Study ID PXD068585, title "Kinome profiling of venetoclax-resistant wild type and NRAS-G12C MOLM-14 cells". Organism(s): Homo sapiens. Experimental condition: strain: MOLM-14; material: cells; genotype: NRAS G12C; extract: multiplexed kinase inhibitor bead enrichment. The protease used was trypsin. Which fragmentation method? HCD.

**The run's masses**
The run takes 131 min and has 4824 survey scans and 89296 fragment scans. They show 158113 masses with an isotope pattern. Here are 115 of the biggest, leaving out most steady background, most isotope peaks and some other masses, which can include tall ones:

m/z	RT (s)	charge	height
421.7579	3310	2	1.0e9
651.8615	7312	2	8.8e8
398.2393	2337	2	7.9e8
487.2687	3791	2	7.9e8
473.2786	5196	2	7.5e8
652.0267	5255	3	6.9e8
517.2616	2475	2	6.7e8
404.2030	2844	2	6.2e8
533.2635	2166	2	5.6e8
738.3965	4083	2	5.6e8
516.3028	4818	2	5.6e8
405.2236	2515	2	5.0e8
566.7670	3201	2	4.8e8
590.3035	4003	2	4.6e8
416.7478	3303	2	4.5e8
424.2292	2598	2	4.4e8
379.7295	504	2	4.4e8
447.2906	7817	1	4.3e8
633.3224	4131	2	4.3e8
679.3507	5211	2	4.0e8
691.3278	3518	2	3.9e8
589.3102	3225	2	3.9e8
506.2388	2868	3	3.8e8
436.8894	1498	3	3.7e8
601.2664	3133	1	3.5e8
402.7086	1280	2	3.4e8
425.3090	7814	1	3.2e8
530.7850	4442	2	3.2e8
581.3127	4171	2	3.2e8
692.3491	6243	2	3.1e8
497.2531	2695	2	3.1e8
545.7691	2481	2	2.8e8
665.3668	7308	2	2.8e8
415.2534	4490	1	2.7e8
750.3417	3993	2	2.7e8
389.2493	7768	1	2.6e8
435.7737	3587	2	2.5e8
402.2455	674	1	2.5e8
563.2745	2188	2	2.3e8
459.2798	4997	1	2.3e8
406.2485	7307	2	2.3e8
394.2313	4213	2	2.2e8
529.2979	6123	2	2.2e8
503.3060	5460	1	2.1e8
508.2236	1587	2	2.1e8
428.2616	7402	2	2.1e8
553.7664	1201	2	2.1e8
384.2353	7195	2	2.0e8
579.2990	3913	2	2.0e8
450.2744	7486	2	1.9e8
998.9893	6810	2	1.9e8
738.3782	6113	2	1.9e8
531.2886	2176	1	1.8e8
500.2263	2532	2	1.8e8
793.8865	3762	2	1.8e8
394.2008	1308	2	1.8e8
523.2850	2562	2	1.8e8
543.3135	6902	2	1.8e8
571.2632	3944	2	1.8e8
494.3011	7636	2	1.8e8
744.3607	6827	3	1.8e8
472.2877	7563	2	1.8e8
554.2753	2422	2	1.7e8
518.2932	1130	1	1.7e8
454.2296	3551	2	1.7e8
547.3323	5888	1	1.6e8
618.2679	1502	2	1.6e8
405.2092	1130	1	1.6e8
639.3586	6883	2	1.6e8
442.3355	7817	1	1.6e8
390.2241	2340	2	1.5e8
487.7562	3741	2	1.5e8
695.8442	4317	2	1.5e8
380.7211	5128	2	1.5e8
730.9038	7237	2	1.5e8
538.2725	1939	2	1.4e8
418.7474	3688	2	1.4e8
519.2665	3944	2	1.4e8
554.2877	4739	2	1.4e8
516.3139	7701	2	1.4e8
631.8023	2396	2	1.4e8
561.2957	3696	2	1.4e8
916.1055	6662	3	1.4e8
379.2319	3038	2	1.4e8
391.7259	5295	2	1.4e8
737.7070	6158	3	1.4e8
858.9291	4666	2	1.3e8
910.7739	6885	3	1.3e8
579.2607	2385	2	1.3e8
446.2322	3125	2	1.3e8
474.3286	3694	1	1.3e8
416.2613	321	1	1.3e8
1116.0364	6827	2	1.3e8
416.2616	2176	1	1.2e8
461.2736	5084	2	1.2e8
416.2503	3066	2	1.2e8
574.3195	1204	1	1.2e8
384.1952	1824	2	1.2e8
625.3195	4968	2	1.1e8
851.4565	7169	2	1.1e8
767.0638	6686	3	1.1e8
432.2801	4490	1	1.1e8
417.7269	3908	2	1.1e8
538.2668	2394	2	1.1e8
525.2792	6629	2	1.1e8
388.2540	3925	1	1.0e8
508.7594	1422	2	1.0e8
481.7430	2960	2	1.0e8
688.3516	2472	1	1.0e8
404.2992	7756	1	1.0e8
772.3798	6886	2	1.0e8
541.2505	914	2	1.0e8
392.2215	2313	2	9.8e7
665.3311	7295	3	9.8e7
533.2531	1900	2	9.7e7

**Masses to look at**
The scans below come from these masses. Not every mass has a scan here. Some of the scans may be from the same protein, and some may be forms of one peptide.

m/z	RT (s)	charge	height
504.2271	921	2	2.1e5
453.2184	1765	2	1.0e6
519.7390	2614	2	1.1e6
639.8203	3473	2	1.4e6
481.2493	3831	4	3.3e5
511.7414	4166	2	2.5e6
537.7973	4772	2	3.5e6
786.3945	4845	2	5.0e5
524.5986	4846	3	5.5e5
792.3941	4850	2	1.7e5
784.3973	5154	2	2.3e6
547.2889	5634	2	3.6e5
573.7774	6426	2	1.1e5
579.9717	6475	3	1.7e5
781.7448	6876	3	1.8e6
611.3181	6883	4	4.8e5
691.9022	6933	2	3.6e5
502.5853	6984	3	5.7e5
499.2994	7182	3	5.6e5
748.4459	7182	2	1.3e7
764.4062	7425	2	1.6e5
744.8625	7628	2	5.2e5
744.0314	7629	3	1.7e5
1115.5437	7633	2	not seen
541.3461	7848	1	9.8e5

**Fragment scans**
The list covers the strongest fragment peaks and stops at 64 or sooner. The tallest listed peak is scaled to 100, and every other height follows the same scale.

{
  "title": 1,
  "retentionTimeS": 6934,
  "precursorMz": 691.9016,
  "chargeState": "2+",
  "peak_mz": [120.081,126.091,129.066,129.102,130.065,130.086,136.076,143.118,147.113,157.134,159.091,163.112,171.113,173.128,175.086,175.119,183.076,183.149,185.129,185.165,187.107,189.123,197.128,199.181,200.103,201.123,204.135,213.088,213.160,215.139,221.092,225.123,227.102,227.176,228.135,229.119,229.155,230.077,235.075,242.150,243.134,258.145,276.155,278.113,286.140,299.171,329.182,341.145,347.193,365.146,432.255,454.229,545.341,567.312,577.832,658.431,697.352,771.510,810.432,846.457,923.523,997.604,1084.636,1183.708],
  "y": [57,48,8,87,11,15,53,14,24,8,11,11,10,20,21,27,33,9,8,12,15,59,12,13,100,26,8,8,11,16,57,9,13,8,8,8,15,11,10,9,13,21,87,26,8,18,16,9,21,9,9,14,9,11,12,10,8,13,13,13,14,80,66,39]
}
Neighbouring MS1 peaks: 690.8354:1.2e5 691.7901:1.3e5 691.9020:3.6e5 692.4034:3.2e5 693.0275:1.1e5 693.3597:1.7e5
Ion assignments: 175.119 [y_1 +R] | 432.255 [y_4 +ASV] | 545.341 [y_5 +L] | 658.431 [y_6 +L] | 771.510 [y_7 +L] | 997.604 [y_9 +PE] | 1084.636 [y_10 +S] | 1183.708 [y_11 +V] | 200.103 [b_2 +AQ] | 299.171 [b_3 +V] | 183.076 [b_2-NH3] | 258.145 [ASV internal]
Proposed sequence: AQVSPELLLASVR
Confidence: 99%

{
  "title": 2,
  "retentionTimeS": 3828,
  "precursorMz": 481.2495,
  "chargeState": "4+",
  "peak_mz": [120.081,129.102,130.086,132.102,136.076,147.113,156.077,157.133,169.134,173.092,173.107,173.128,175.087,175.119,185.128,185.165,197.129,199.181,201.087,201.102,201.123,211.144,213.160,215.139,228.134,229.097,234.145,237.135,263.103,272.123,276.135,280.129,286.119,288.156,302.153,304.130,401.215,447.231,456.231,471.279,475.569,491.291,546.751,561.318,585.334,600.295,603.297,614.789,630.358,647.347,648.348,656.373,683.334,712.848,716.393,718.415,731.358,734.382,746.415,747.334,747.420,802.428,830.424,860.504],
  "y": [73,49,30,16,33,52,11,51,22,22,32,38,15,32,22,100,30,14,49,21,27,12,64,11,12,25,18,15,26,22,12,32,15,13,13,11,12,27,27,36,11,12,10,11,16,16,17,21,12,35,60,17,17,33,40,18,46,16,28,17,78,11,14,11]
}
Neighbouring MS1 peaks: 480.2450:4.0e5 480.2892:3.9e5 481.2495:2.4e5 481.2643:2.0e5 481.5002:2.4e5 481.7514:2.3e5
Ion assignments: 147.113 [y_1 +K] | 234.145 [y_2 +S] | 614.789 [y_12++] | 712.848 [y_14++ +PV] | 475.569 [y_14+++] | 185.128 [b_2 +LA] | 129.102 [y_1-H2O] | 130.086 [y_1-NH3] | 157.133 [a_2] | 120.081 [Imm-F]
Proposed sequence: LAEALPVSHGAHFSGDVSK
Confidence: 75%

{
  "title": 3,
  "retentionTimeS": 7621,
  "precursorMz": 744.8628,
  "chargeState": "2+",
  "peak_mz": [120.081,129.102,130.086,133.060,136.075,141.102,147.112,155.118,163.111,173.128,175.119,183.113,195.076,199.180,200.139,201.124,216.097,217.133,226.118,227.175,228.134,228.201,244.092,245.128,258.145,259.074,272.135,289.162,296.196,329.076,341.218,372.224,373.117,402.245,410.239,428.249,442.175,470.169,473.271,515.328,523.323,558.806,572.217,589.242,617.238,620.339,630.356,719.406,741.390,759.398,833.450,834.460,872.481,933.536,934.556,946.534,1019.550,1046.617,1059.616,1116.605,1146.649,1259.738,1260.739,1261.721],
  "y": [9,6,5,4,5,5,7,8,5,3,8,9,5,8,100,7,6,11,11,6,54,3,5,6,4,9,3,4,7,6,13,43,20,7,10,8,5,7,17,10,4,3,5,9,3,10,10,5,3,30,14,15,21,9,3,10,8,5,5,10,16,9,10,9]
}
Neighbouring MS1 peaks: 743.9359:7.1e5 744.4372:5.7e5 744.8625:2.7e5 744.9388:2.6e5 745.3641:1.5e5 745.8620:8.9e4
Ion assignments: 175.119 [y_1 +R] | 289.162 [y_2 +N] | 402.245 [y_3 +L] | 515.328 [y_4 +I] | 630.356 [y_5 +D] | 759.398 [y_6 +E] | 872.481 [y_7 +I] | 1019.550 [y_8 +F] | 1116.605 [y_9 +P] | 558.806 [y_9++] | 259.074 [b_2 +[Gln->pyro-Glu]-QM[Oxidation]] | 373.117 [b_3 +N] | 470.169 [b_4 +P] | 617.238 [b_5 +F] | 272.135 [y_2-NH3] | 741.390 [y_6-H2O] | 195.076 [b_2-CH4SO] | 442.175 [a_4] | 589.242 [a_5] | 120.081 [Imm-F]
Proposed sequence: [Gln->pyro-Glu]-QM[Oxidation]NPFIEDILNR
Confidence: 99%
Probable co-eluting peptide: NIISLLNVFTPQK (2+), giving 147.112 [y_1] | 228.134 [b_2] | 341.218 [b_3] | 372.224 [y_3] | 428.249 [b_4] | 473.271 [y_4] | 620.339 [y_5] | 719.406 [y_6] | 833.450 [y_7] | 946.534 [y_8] | 1059.616 [y_9] | 1146.649 [y_10] | 1259.738 [y_11]

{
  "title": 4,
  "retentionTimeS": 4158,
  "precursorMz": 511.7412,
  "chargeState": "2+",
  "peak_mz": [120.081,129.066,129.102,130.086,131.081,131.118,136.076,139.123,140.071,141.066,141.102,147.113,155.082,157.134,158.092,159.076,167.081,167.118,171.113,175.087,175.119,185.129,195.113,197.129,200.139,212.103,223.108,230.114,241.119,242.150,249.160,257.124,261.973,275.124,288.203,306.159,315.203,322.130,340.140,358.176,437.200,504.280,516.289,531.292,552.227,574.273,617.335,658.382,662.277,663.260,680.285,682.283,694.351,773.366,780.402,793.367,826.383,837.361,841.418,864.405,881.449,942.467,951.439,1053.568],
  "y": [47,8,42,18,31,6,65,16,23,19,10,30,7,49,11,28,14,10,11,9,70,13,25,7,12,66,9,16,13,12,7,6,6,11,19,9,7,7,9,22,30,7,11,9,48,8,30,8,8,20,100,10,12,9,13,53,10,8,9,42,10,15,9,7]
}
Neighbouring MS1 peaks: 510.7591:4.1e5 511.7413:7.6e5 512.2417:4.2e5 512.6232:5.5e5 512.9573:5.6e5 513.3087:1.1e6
Ion assignments: 175.119 [y_1 +R] | 306.159 [y_2 +M] | 437.200 [y_3 +M] | 552.227 [y_4 +D] | 680.285 [y_5 +Q] | 793.367 [y_6 +L] | 864.405 [y_7 +A] | 951.439 [y_8 +S] | 159.076 [b_2 +AS] | 230.114 [b_3 +A] | 158.092 [y_1-NH3] | 662.277 [y_5-H2O] | 663.260 [y_5-NH3] | 141.066 [b_2-H2O] | 212.103 [b_3-H2O] | 131.081 [a_2] | 157.134 [AL-CO internal] | 185.129 [AL internal] | 242.150 [LQ internal]
Proposed sequence: ASALQDMMR
Confidence: 99%

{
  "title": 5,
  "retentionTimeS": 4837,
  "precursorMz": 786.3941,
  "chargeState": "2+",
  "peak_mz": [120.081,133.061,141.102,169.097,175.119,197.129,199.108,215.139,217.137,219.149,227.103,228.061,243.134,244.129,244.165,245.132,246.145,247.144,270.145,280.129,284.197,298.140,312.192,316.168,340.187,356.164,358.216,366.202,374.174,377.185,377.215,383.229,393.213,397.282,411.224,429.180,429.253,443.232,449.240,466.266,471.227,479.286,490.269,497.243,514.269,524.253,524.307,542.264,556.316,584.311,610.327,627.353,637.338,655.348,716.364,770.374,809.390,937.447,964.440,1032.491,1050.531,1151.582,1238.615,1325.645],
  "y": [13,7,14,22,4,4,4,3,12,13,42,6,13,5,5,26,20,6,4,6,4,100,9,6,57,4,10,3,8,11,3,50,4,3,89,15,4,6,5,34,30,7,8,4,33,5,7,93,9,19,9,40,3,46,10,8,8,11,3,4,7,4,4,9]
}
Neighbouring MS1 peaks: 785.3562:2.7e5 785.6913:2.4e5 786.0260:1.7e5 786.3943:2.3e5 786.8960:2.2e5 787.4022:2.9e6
Ion assignments: 175.119 [y_1 +R] | 377.215 [y_3 +TT] | 809.390 [y_6 +NW[Trp->Kynurenin]Q] | 937.447 [y_7 +Q] | 1050.531 [y_8 +L] | 1151.582 [y_9 +T] | 1238.615 [y_10 +S] | 1325.645 [y_11 +S] | 247.144 [b_2 +VF] | 316.168 [b_3-H2O] | 219.149 [a_2] | 120.081 [Imm-F]
Proposed sequence: VFSSTLQNW[Trp->Kynurenin]QTTR
Confidence: 40%

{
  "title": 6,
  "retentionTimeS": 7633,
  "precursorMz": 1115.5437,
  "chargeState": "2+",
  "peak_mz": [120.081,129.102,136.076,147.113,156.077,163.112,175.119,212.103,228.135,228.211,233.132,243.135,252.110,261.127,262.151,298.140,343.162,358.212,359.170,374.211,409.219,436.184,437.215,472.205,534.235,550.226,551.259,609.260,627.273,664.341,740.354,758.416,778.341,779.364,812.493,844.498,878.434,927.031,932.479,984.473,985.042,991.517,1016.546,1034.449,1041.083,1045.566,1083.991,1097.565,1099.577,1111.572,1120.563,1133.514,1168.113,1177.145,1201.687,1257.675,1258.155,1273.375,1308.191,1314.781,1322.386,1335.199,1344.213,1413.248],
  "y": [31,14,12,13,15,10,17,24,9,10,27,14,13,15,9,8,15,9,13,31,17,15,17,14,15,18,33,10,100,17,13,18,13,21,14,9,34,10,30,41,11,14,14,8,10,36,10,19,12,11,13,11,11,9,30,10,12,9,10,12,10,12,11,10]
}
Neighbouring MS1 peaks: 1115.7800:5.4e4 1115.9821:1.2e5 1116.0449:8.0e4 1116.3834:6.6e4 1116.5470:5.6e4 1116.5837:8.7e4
Ion assignments: 156.077 [y_1 +H] | 627.273 [y_6] | 740.354 [y_7 +I] | 984.473 [y_9 +PF] | 1097.565 [y_10 +L] | 261.127 [b_2 +M[Oxidation]I] | 374.211 [b_3 +I] | 534.235 [b_4 +C[Carbamidomethyl]] | 1034.449 [b_8] | 1133.514 [b_9 +V] | 609.260 [y_6-H2O] | 233.132 [a_2] | 343.162 [PSAS internal] | 358.212 [LPF internal] | 472.205 [PSASE internal] | 120.081 [Imm-F]
Proposed sequence: M[Oxidation]IIC[Carbamidomethyl]LEEEVLPFIPSASEH
Confidence: 99%

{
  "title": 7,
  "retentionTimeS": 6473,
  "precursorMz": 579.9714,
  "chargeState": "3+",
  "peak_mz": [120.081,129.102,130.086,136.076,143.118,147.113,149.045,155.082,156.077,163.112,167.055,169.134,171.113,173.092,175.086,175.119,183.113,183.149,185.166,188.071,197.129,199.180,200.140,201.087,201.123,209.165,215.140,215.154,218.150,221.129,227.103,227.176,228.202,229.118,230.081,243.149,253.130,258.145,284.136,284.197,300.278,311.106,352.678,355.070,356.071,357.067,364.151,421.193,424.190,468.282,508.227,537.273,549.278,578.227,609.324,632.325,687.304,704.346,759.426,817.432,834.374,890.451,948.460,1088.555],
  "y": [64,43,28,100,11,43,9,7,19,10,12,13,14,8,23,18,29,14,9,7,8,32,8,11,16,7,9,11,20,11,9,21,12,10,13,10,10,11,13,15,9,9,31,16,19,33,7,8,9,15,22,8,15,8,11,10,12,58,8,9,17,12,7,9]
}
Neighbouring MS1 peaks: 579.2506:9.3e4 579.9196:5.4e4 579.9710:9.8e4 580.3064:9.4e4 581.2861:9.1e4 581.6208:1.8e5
Ion assignments: 156.077 [y_1 +H] | 284.136 [y_3 +GA] | 421.193 [y_4 +H] | 508.227 [y_5 +S] | 704.346 [y_7 +PV] | 352.678 [y_7++] | 817.432 [y_8 +L] | 1088.555 [y_11 +AEA] | 227.176 [b_2 +LL] | 537.273 [b_4 +YM[Oxidation]] | 209.165 [b_2-H2O] | 199.180 [a_2] | 424.190 [LYM[Oxidation] internal] | 549.278 [PVSHGA internal] | 136.076 [Imm-Y]
Proposed sequence: LLYM[Oxidation]LAEALPVSHGAH
Confidence: 99%

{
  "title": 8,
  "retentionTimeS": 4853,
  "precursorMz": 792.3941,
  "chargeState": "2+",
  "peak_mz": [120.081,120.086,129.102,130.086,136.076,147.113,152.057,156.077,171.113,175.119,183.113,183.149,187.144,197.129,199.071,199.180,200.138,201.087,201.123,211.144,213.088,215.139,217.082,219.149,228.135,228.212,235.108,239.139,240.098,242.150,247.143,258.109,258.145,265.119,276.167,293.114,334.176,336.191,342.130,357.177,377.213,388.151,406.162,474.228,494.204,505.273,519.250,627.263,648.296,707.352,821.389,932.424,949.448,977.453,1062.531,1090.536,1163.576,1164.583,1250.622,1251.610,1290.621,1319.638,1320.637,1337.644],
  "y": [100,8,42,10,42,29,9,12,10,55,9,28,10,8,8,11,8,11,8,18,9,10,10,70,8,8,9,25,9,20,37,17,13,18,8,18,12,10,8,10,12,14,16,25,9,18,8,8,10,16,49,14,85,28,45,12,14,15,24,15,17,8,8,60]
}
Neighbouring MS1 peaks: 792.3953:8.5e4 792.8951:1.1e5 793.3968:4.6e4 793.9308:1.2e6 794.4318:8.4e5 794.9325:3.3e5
Ion assignments: 175.119 [y_1 +R] | 276.167 [y_2 +T] | 377.213 [y_3 +T] | 505.273 [y_4 +Q] | 707.352 [y_5 +W[Oxidation]] | 821.389 [y_6 +N] | 949.448 [y_7 +Q] | 1062.531 [y_8 +L] | 1163.576 [y_9 +T] | 1250.622 [y_10 +S] | 1337.644 [y_11 +S] | 247.143 [b_2 +VF] | 334.176 [b_3 +S] | 932.424 [y_7-NH3] | 1319.638 [y_11-H2O] | 1290.621 [b_11-H2O] | 219.149 [a_2] | 187.144 [TL-CO internal] | 197.129 [TL-H2O internal] | 215.139 [TL internal] | 235.108 [FS internal] | 242.150 [LQ internal] | 120.081 [Imm-F] | 1164.583 [y_9 isotope] | 1320.637 [y_11-H2O isotope]
Proposed sequence: VFSSTLQNW[Oxidation]QTTR
Confidence: 90%

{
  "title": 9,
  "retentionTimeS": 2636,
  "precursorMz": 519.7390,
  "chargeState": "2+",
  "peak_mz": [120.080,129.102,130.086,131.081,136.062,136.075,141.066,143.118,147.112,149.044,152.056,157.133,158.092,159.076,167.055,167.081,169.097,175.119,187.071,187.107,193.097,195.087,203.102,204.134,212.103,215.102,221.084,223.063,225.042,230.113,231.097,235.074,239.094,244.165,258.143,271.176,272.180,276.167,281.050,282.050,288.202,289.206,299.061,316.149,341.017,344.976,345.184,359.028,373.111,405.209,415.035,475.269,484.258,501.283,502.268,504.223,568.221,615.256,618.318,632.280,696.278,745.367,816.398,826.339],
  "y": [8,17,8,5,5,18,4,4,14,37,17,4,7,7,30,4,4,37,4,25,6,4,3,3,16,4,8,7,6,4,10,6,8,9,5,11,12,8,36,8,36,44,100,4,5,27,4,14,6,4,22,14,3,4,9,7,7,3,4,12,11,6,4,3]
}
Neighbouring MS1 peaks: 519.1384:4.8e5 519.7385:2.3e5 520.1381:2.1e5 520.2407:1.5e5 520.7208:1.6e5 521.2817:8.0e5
Compared with scan 4, this peptide measures about 16.00 Da heavier. The peaks in common include scan 4's b_2, b_3 and y_1. Moved by the same mass: that scan's y_4 to 568.221, y_5 to 696.278.
Ion assignments: 175.119 [y_1 +R] | 568.221 [y_4 +DM[Oxidation]M] | 696.278 [y_5 +Q] | 159.076 [b_2 +AS] | 230.113 [b_3 +A] | 158.092 [y_1-NH3] | 504.223 [y_4-CH4SO] | 632.280 [y_5-CH4SO] | 745.367 [y_6-CH4SO] | 816.398 [y_7-CH4SO] | 141.066 [b_2-H2O] | 212.103 [b_3-H2O] | 131.081 [a_2]
Proposed sequence: ASALQDM[Oxidation]MR
Confidence: 50%
Alternatives: ASALQDMM[Oxidation]R, 35%
The site of the modification is ambiguous.

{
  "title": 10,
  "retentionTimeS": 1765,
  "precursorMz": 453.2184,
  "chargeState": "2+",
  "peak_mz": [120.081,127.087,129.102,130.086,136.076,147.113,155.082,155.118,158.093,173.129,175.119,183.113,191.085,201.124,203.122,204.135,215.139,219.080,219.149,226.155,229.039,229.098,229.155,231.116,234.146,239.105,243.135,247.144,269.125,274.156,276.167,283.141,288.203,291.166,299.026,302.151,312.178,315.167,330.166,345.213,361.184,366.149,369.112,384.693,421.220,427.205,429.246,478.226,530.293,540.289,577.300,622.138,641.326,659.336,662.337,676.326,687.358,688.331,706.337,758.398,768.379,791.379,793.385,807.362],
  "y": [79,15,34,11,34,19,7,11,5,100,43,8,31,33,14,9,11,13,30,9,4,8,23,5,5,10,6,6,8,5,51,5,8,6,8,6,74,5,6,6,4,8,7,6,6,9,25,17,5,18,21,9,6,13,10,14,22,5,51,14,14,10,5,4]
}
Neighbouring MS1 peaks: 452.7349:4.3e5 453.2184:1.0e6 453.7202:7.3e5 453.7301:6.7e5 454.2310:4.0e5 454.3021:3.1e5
Ion assignments: 175.119 [y_1 +R] | 312.178 [y_2 +H] | 427.205 [y_3 +D] | 540.289 [y_4 +L] | 687.358 [y_5 +F] | 758.398 [y_6 +A] | 219.080 [b_2 +M[Oxidation]A] | 366.149 [b_3 +F] | 158.093 [y_1-NH3] | 155.082 [b_2-CH4SO] | 302.151 [b_3-CH4SO] | 191.085 [a_2] | 421.220 [prec-CH4SO++] | 120.081 [Imm-F]
Proposed sequence: M[Oxidation]AFLDHR
Confidence: 99%

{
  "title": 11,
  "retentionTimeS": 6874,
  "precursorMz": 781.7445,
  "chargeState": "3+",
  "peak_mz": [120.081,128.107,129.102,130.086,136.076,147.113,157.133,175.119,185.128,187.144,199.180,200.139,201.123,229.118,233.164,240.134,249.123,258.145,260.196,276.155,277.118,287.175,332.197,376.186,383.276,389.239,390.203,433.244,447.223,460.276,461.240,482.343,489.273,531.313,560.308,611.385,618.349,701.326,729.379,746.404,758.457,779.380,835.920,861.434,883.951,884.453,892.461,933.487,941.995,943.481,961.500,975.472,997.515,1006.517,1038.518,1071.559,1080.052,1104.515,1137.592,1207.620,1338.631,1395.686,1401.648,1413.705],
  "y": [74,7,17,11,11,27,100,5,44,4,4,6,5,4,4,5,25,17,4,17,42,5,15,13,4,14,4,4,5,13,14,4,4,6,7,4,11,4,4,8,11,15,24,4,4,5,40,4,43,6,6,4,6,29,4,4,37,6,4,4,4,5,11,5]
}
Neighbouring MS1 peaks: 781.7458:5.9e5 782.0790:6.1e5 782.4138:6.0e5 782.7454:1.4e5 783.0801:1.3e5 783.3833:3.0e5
Ion assignments: 147.113 [y_1 +K] | 276.155 [y_2 +E] | 389.239 [y_3 +L] | 460.276 [y_4 +A] | 531.313 [y_5 +A] | 618.349 [y_6 +S] | 746.404 [y_7 +Q] | 861.434 [y_8 +D] | 975.472 [y_9 +N] | 1104.515 [y_10 +E] | 1401.648 [y_13 +PAE] | 701.326 [y_13++] | 779.380 [y_14++ +R] | 835.920 [y_15++ +L] | 892.461 [y_16++ +L] | 941.995 [y_17++ +V] | 1006.517 [y_18++ +E] | 1080.052 [y_19++ +F] | 185.128 [b_2 +AI] | 332.197 [b_3 +F] | 461.240 [b_4 +E] | 560.308 [b_5 +V] | 129.102 [y_1-H2O] | 130.086 [y_1-NH3] | 258.145 [y_2-H2O] | 729.379 [y_7-NH3] | 883.951 [y_16-NH3++] | 997.515 [y_18-H2O++] | 157.133 [a_2] | 433.244 [a_4] | 201.123 [EV-CO internal] | 229.118 [EV internal] | 249.123 [FE-CO internal] | 277.118 [FE internal] | 376.186 [FEV internal] | 383.276 [LLR internal] | 390.203 [IFE internal] | 482.343 [VLLR internal] | 489.273 [IFEV internal] | 120.081 [Imm-F] | 884.453 [y_16-NH3++ isotope]
Proposed sequence: AIFEVLLRPAEENDQSAALEK
Confidence: 99%

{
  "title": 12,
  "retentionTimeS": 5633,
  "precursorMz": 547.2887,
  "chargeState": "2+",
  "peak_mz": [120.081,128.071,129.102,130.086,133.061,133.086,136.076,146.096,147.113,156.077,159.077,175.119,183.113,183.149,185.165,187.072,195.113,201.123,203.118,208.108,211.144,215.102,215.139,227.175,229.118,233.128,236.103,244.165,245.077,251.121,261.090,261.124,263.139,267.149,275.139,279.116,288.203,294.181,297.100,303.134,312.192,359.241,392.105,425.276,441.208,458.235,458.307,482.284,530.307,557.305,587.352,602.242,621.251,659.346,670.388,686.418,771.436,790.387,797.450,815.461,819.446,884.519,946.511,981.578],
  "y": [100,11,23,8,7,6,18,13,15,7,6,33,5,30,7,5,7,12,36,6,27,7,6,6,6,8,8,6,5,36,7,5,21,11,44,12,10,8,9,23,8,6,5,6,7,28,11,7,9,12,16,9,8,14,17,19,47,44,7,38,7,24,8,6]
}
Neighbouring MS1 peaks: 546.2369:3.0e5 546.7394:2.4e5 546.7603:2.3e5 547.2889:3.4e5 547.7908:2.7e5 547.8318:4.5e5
Ion assignments: 175.119 [y_1 +R] | 288.203 [y_2 +I] | 359.241 [y_3 +A] | 458.307 [y_4 +V] | 587.352 [y_5 +E] | 294.181 [y_5++] | 686.418 [y_6 +V] | 815.461 [y_7 +E] | 946.511 [y_8 +M] | 279.116 [b_2 +FM] | 797.450 [y_7-H2O] | 251.121 [a_2] | 120.081 [Imm-F]
Proposed sequence: FMEVEVAIR
Confidence: 99%
Probable co-eluting peptide: LPLTLVPGER (2+), giving 211.144 [b_2] | 425.276 [b_4] | 458.235 [y_4] | 557.305 [y_5] | 670.388 [y_6] | 771.436 [y_7] | 884.519 [y_8] | 981.578 [y_9]

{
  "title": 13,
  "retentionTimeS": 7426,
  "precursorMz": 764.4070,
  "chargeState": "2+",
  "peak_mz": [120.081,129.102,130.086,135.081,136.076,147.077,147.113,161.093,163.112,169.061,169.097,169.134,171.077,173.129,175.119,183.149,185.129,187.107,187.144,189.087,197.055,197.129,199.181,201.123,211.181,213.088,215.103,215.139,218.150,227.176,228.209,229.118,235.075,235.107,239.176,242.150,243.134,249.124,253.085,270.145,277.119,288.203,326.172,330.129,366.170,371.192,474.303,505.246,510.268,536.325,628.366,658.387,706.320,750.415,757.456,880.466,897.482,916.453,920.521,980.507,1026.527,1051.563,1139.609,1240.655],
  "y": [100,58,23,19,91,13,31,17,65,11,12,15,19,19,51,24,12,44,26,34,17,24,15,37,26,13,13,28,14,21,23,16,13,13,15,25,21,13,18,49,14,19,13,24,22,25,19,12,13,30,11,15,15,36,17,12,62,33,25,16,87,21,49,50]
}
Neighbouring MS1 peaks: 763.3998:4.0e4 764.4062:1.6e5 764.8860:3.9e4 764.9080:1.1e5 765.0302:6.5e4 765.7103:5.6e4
Ion assignments: 175.119 [y_1 +R] | 474.303 [y_4 +TVV] | 750.415 [y_6 +FE] | 897.482 [y_7 +F] | 1026.527 [y_8 +E] | 1139.609 [y_9 +L] | 1240.655 [y_10 +T] | 189.087 [b_2 +TS] | 171.077 [b_2-H2O] | 270.145 [b_3-H2O] | 371.192 [b_4-H2O] | 161.093 [a_2] | 120.081 [Imm-F]
Proposed sequence: TSVTLEFFETVVR
Confidence: 99%

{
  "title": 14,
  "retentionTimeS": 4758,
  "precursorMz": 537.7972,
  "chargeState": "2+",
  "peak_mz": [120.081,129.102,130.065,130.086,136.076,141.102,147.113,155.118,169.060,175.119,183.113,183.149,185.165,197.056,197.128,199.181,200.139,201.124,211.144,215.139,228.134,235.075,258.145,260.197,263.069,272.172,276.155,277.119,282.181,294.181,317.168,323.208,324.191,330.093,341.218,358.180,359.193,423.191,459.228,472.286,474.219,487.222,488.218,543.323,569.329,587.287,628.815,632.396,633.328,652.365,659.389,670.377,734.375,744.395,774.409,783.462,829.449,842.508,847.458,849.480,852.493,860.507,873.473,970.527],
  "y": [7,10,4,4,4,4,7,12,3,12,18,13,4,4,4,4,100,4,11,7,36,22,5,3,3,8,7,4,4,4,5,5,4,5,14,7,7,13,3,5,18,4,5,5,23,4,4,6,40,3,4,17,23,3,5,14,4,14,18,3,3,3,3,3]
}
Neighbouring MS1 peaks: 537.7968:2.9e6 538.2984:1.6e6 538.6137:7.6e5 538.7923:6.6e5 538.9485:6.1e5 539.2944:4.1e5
Ion assignments: 147.113 [y_1 +K] | 276.155 [y_2 +E] | 423.191 [y_3 +M[Oxidation]] | 633.328 [y_5 +PL] | 317.168 [y_5++] | 734.375 [y_6 +T] | 847.458 [y_7 +L] | 228.134 [b_2 +NL] | 341.218 [b_3 +L] | 129.102 [y_1-H2O] | 130.086 [y_1-NH3] | 258.145 [y_2-H2O] | 359.193 [y_3-CH4SO] | 569.329 [y_5-CH4SO] | 670.377 [y_6-CH4SO] | 783.462 [y_7-CH4SO] | 829.449 [y_7-H2O] | 323.208 [b_3-H2O] | 324.191 [b_3-NH3] | 200.139 [a_2] | 183.149 [PL-CO internal] | 197.128 [LT-H2O internal] | 211.144 [PL internal] | 215.139 [LT internal] | 358.180 [PLM[Oxidation] internal] | 459.228 [TPLM[Oxidation] internal] | 487.222 [PLM[Oxidation]E internal]
Proposed sequence: NLLTPLM[Oxidation]EK
Confidence: 99%

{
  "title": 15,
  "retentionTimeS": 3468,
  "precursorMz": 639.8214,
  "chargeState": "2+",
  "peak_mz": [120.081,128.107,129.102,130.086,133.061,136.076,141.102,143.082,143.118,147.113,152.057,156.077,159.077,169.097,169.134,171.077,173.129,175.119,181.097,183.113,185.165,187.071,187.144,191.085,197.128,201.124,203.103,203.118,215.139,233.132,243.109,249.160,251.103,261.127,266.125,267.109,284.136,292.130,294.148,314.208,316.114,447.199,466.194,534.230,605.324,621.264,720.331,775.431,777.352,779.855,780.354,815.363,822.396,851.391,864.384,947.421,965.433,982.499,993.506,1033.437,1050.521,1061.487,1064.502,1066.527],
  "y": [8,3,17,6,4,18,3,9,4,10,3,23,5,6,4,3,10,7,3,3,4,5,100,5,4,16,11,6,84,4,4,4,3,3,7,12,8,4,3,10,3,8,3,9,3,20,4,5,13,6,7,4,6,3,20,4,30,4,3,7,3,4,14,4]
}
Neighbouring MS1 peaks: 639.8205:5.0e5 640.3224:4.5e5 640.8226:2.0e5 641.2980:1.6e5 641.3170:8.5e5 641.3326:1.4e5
Ion assignments: 156.077 [y_1 +H] | 284.136 [y_2 +Q] | 447.199 [y_3 +Y] | 534.230 [y_4 +S] | 621.264 [y_5 +S] | 720.331 [y_6 +V] | 777.352 [y_7 +G] | 864.384 [y_8 +S] | 965.433 [y_9 +T] | 1064.502 [y_10 +V] | 215.139 [b_2 +TL] | 314.208 [b_3 +V] | 266.125 [y_2-H2O] | 267.109 [y_2-NH3] | 947.421 [y_9-H2O] | 197.128 [b_2-H2O] | 187.144 [a_2] | 173.129 [VT-CO internal] | 183.113 [VT-H2O internal] | 201.124 [VT internal] | 251.103 [SY internal] | 292.130 [YQ internal] | 466.194 [SSYQ internal] | 136.076 [Imm-Y]
Proposed sequence: TLVTSGVSSYQH
Confidence: 99%

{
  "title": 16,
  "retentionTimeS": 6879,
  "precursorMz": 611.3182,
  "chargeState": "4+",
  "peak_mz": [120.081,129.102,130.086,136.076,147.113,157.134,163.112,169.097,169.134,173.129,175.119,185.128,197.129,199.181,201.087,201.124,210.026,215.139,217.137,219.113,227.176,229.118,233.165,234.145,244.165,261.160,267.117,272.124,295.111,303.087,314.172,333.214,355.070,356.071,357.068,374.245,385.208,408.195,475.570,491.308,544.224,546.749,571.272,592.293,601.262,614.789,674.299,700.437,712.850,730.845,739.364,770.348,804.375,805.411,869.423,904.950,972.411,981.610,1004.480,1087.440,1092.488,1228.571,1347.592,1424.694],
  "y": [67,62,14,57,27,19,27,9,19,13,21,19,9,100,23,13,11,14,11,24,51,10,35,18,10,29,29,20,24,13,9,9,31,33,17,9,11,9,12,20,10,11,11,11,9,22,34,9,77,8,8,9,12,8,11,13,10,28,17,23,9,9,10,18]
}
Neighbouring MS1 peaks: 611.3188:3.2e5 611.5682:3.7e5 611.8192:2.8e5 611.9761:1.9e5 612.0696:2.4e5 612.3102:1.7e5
Ion assignments: 147.113 [y_1 +K] | 234.145 [y_2 +S] | 333.214 [y_3 +V] | 592.293 [y_6 +SGD] | 739.364 [y_7 +F] | 1004.480 [y_10 +GAH] | 571.272 [y_11++ +H] | 1228.571 [y_12 +S] | 614.789 [y_12++] | 1424.694 [y_14 +PV] | 712.850 [y_14++] | 475.570 [y_14+++] | 869.423 [y_17++ +EAL] | 904.950 [y_18++ +A] | 227.176 [b_2 +LL] | 129.102 [y_1-H2O] | 130.086 [y_1-NH3] | 199.181 [a_2] | 157.134 [LA-CO internal] | 169.134 [PV-CO internal] | 185.128 [LA internal] | 197.129 [PV internal] | 201.087 [AE internal] | 267.117 [YM-CO internal] | 272.124 [AEA internal] | 295.111 [YM internal] | 314.172 [LAE internal] | 385.208 [LAEA internal] | 408.195 [LYM internal] | 120.081 [Imm-F] | 136.076 [Imm-Y]
Proposed sequence: LLYMLAEALPVSHGAHFSGDVSK
Confidence: 99%

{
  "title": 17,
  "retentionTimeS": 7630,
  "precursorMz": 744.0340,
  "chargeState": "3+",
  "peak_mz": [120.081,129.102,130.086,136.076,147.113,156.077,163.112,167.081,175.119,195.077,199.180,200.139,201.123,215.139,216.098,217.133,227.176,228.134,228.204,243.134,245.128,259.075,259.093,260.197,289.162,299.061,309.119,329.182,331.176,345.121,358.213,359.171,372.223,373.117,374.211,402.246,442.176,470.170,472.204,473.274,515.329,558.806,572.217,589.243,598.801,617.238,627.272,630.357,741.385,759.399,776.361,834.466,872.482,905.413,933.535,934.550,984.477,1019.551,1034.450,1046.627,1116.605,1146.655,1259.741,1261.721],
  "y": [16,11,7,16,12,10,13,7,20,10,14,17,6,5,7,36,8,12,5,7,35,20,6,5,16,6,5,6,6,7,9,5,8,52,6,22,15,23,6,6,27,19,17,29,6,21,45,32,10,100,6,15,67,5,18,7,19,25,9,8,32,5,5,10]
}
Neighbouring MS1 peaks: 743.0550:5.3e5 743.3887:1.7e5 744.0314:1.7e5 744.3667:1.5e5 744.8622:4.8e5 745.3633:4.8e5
The same neutral mass as scan 6, in a different charge state and at about the same time. Recurring here: that scan's b_3, b_8, y_1, y_6 and y_9.
Ion assignments: 156.077 [y_1 +H] | 627.272 [y_6] | 984.477 [y_9 +PFI] | 374.211 [b_3 +M[Oxidation]II] | 776.361 [b_6 +C[Carbamidomethyl]LE] | 905.413 [b_7 +E] | 1034.450 [b_8 +E] | 120.081 [Imm-F]
Proposed sequence: M[Oxidation]IIC[Carbamidomethyl]LEEEVLPFIPSASEH
Confidence: 55%

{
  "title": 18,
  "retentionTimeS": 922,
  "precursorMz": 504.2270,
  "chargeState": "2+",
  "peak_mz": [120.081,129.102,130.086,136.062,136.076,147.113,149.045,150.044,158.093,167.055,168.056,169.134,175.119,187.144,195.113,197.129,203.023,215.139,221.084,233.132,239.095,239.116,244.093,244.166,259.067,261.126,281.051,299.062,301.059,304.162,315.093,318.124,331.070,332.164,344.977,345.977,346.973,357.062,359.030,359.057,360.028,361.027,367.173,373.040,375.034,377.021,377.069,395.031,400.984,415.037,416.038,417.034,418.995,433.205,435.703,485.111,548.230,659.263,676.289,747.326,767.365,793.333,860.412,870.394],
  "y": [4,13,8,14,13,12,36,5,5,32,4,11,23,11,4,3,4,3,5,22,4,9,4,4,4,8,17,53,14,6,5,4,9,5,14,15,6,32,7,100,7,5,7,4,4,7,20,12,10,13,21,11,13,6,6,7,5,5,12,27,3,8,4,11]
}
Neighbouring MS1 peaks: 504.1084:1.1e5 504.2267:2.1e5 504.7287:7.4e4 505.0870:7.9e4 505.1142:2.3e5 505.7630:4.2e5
Ion assignments: 175.119 [y_1 +R] | 304.162 [y_2 +E] | 433.205 [y_3 +E] | 548.230 [y_4 +D] | 676.289 [y_5 +Q] | 747.326 [y_6 +A] | 860.412 [y_7 +L] | 261.126 [b_2 +M[Oxidation]L] | 332.164 [b_3 +A] | 158.093 [y_1-NH3] | 659.263 [y_5-NH3] | 197.129 [b_2-CH4SO] | 233.132 [a_2]
Proposed sequence: M[Oxidation]LAQDEER
Confidence: 99%

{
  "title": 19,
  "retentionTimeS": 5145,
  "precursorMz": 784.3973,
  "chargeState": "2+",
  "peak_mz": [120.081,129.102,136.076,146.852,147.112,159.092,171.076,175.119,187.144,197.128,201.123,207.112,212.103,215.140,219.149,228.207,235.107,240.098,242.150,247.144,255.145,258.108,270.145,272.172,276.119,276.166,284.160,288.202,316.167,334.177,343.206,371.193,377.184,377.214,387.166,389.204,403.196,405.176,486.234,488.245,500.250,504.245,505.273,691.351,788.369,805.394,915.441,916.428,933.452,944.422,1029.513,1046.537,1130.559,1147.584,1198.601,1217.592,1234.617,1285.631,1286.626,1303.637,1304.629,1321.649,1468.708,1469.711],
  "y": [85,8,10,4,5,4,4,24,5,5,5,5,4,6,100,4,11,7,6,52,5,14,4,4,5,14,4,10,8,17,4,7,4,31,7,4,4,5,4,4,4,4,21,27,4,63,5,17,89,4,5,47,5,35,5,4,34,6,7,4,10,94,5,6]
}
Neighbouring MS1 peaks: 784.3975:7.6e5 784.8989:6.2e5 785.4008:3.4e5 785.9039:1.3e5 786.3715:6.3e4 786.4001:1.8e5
Against scan 8, this peptide measures about 15.99 Da lighter. Recurring here: that scan's b_2, b_3, y_1, y_2, y_3 and y_4. Shifted by that mass: scan 8's y_5 to 691.351, y_6 to 805.394, y_7 to 933.452, y_8 to 1046.537, y_9 to 1147.584.
Ion assignments: 175.119 [y_1 +R] | 276.166 [y_2 +T] | 377.214 [y_3 +T] | 505.273 [y_4 +Q] | 691.351 [y_5 +W] | 805.394 [y_6 +N] | 403.196 [y_6++] | 933.452 [y_7 +Q] | 1046.537 [y_8 +L] | 1147.584 [y_9 +T] | 1234.617 [y_10 +S] | 1321.649 [y_11 +S] | 1468.708 [y_12 +F] | 247.144 [b_2 +VF] | 334.177 [b_3 +S] | 488.245 [y_4-NH3] | 788.369 [y_6-NH3] | 915.441 [y_7-H2O] | 916.428 [y_7-NH3] | 1029.513 [y_8-NH3] | 1130.559 [y_9-NH3] | 1217.592 [y_10-NH3] | 1303.637 [y_11-H2O] | 1304.629 [y_11-NH3] | 316.167 [b_3-H2O] | 504.245 [b_5-H2O] | 219.149 [a_2] | 187.144 [TL-CO internal] | 197.128 [TL-H2O internal] | 207.112 [FS-CO internal] | 215.140 [TL internal] | 235.107 [FS internal] | 242.150 [LQ internal] | 258.108 [SST-H2O internal] | 276.119 [SST internal] | 389.204 [SSTL internal] | 120.081 [Imm-F] | 159.092 [Imm-W] | 1469.711 [y_12 isotope]
Proposed sequence: VFSSTLQNWQTTR
Confidence: 99%

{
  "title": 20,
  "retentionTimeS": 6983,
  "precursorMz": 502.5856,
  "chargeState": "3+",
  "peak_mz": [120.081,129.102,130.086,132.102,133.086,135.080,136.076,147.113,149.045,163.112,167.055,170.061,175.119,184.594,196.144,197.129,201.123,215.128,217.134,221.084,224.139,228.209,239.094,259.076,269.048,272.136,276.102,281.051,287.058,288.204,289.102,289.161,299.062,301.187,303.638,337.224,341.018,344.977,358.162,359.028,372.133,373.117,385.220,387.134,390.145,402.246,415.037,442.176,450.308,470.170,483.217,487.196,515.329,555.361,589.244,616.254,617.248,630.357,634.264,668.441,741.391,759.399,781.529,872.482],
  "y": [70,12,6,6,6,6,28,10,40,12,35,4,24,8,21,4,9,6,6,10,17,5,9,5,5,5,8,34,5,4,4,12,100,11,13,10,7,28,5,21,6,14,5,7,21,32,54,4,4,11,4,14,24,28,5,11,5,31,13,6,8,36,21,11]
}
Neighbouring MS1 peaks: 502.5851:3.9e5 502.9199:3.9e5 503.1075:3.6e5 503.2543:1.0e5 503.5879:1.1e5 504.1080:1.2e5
Compared with scan 3, this peptide measures about 17.02 Da heavier. The peaks in common include scan 3's y_1, y_2, y_3, y_4, y_5, y_6 and y_7. Shifted by that mass: scan 3's b_2 to 276.102, b_3 to 390.145, b_4 to 487.196, b_5 to 634.264.
Ion assignments: 175.119 [y_1 +R] | 289.161 [y_2 +N] | 402.246 [y_3 +L] | 515.329 [y_4 +I] | 630.357 [y_5 +D] | 759.399 [y_6 +E] | 872.482 [y_7 +I] | 276.102 [b_2 +QM[Oxidation]] | 390.145 [b_3 +N] | 487.196 [b_4 +P] | 634.264 [b_5 +F] | 272.136 [y_2-NH3] | 385.220 [y_3-NH3] | 741.391 [y_6-H2O] | 259.076 [b_2-NH3] | 372.133 [b_3-H2O] | 373.117 [b_3-NH3] | 470.170 [b_4-NH3] | 616.254 [b_5-H2O] | 358.162 [IED internal] | 120.081 [Imm-F]
Proposed sequence: QM[Oxidation]NPFIEDILNR
Confidence: 99%

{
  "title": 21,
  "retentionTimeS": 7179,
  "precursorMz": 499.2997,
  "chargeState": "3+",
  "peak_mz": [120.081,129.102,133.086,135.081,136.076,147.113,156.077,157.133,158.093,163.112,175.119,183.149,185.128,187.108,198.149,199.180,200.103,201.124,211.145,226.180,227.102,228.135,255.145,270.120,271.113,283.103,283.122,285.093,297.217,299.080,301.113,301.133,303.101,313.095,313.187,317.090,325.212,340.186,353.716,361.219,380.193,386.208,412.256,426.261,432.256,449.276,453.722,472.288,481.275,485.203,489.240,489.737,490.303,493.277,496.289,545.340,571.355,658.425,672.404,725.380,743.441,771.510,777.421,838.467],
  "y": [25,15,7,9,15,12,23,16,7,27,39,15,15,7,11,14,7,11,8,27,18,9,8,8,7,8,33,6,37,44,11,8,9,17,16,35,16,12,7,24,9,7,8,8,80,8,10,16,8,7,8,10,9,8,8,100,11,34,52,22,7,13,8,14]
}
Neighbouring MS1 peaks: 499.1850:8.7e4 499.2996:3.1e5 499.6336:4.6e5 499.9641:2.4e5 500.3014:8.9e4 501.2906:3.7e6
Relative to scan 1, the neutral mass is about 113.09 Da heavier. Recurring here: that scan's y_1, y_4, y_5, y_6 and y_7. Moved by the same mass: that scan's b_2 to 313.187 (b_3 here), b_3 to 412.256 (b_4 here).
Ion assignments: 175.119 [y_1 +R] | 361.219 [y_3 +SV] | 432.256 [y_4 +A] | 545.340 [y_5 +L] | 658.425 [y_6 +L] | 771.510 [y_7 +L] | 185.128 [b_2 +LA] | 313.187 [b_3 +Q] | 412.256 [b_4 +V] | 725.380 [b_7 +SPE] | 838.467 [b_8 +L] | 158.093 [y_1-NH3] | 490.303 [y_9-H2O++] | 481.275 [b_5-H2O] | 157.133 [a_2] | 340.186 [PEL internal]
Proposed sequence: LAQVSPELLLASVR
Confidence: 99%

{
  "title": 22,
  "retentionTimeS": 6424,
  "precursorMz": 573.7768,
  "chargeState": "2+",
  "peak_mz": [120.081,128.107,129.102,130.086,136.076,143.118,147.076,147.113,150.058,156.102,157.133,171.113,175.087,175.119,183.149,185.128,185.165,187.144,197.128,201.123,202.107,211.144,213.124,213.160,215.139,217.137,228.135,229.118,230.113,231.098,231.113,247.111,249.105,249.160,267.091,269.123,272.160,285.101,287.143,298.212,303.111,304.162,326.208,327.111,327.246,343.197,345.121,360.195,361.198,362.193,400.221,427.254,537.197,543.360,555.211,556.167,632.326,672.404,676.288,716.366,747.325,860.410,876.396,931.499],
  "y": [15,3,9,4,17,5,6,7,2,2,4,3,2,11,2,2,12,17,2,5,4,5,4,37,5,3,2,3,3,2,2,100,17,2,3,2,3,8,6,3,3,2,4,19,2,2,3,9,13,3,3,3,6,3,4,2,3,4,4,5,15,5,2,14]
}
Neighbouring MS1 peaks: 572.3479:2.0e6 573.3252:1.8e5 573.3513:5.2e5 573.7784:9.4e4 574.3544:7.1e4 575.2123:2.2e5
Ion assignments: 175.119 [y_1 +R] | 304.162 [y_2 +E] | 676.288 [y_5 +QDE] | 747.325 [y_6 +A] | 860.410 [y_7 +L] | 156.102 [b_1 +[Acetyl]-L] | 287.143 [b_2 +M] | 400.221 [b_3 +L] | 128.107 [a_1]
Proposed sequence: [Acetyl]-LMLAQDEER
Confidence: 40%

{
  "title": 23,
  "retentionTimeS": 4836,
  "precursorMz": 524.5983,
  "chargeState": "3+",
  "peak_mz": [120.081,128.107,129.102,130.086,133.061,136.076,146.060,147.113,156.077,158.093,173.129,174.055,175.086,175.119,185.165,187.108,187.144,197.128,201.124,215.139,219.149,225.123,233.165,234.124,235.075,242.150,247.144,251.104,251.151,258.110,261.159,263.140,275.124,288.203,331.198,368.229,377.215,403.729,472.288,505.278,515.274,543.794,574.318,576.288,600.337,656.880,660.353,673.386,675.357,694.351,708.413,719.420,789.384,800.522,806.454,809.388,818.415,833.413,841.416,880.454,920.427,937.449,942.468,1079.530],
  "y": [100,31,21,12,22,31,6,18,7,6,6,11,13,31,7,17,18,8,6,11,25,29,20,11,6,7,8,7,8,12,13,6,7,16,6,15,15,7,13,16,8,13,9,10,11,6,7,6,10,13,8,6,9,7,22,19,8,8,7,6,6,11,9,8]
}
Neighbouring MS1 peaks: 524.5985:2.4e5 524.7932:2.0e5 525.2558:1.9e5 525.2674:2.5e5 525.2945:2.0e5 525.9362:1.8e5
Compared with scan 19, the neutral mass is about 3.99 Da heavier. Recurring here: scan 19's b_2, y_1, y_3 and y_4. Moved by the same mass: scan 19's y_6 to 809.388, y_7 to 937.449.
Ion assignments: 175.119 [y_1 +R] | 377.215 [y_3 +TT] | 505.278 [y_4 +Q] | 809.388 [y_6 +NW[Trp->Kynurenin]] | 937.449 [y_7 +Q] | 576.288 [y_9++ +TL] | 247.144 [b_2 +VF] | 158.093 [y_1-NH3] | 920.427 [y_7-NH3] | 219.149 [a_2] | 120.081 [Imm-F]
Proposed sequence: VFSSTLQNW[Trp->Kynurenin]QTTR
Confidence: 90%

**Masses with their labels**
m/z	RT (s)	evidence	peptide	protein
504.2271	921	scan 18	M[Oxidation]LAQDEER	XPOT
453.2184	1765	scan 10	M[Oxidation]AFLDHR	XPOT
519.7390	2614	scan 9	ASALQDM[Oxidation]MR (site uncertain)	XPOT
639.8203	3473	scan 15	TLVTSGVSSYQH	XPOT
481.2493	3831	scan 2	LAEALPVSHGAHFSGDVSK (uncertain)	XPOT, if the peptide is right
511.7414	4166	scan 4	ASALQDMMR	XPOT
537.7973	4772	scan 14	NLLTPLM[Oxidation]EK	XPOT
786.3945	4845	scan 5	VFSSTLQNW[Trp->Kynurenin]QTTR (only a guess)	XPOT, if the peptide is right
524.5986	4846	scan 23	VFSSTLQNW[Trp->Kynurenin]QTTR	XPOT
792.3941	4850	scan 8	VFSSTLQNW[Oxidation]QTTR	XPOT
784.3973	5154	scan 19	VFSSTLQNWQTTR	XPOT
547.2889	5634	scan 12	FMEVEVAIR	XPOT
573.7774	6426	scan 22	[Acetyl]-LMLAQDEER (only a guess)	XPOT, if the peptide is right
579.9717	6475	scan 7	LLYM[Oxidation]LAEALPVSHGAH	XPOT
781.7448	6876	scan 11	AIFEVLLRPAEENDQSAALEK	XPOT
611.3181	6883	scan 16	LLYMLAEALPVSHGAHFSGDVSK	XPOT
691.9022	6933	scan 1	AQVSPELLLASVR	XPOT
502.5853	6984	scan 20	QM[Oxidation]NPFIEDILNR	XPOT
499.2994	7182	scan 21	LAQVSPELLLASVR	XPOT
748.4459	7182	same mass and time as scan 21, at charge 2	LAQVSPELLLASVR	XPOT
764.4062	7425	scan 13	TSVTLEFFETVVR	XPOT
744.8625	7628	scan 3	[Gln->pyro-Glu]-QM[Oxidation]NPFIEDILNR	XPOT
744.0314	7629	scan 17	M[Oxidation]IIC[Carbamidomethyl]LEEEVLPFIPSASEH (uncertain)	XPOT, if the peptide is right
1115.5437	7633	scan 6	M[Oxidation]IIC[Carbamidomethyl]LEEEVLPFIPSASEH	XPOT
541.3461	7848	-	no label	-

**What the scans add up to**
- Scans 1, 3, 4, 6, 7, 8, 9, 10, 11, 12, 13, 14, 15, 16, 18, 19, 20, 21 and 23: 15 peptides of Exportin-T (XPOT, O43592). These scans cover residues 415-428, 430-508, 525-531, 558-569, 619-627, 636-643, 711-729 and 771-791 of its 962 residues. Scans 2, 5, 17 and 22 may belong here too.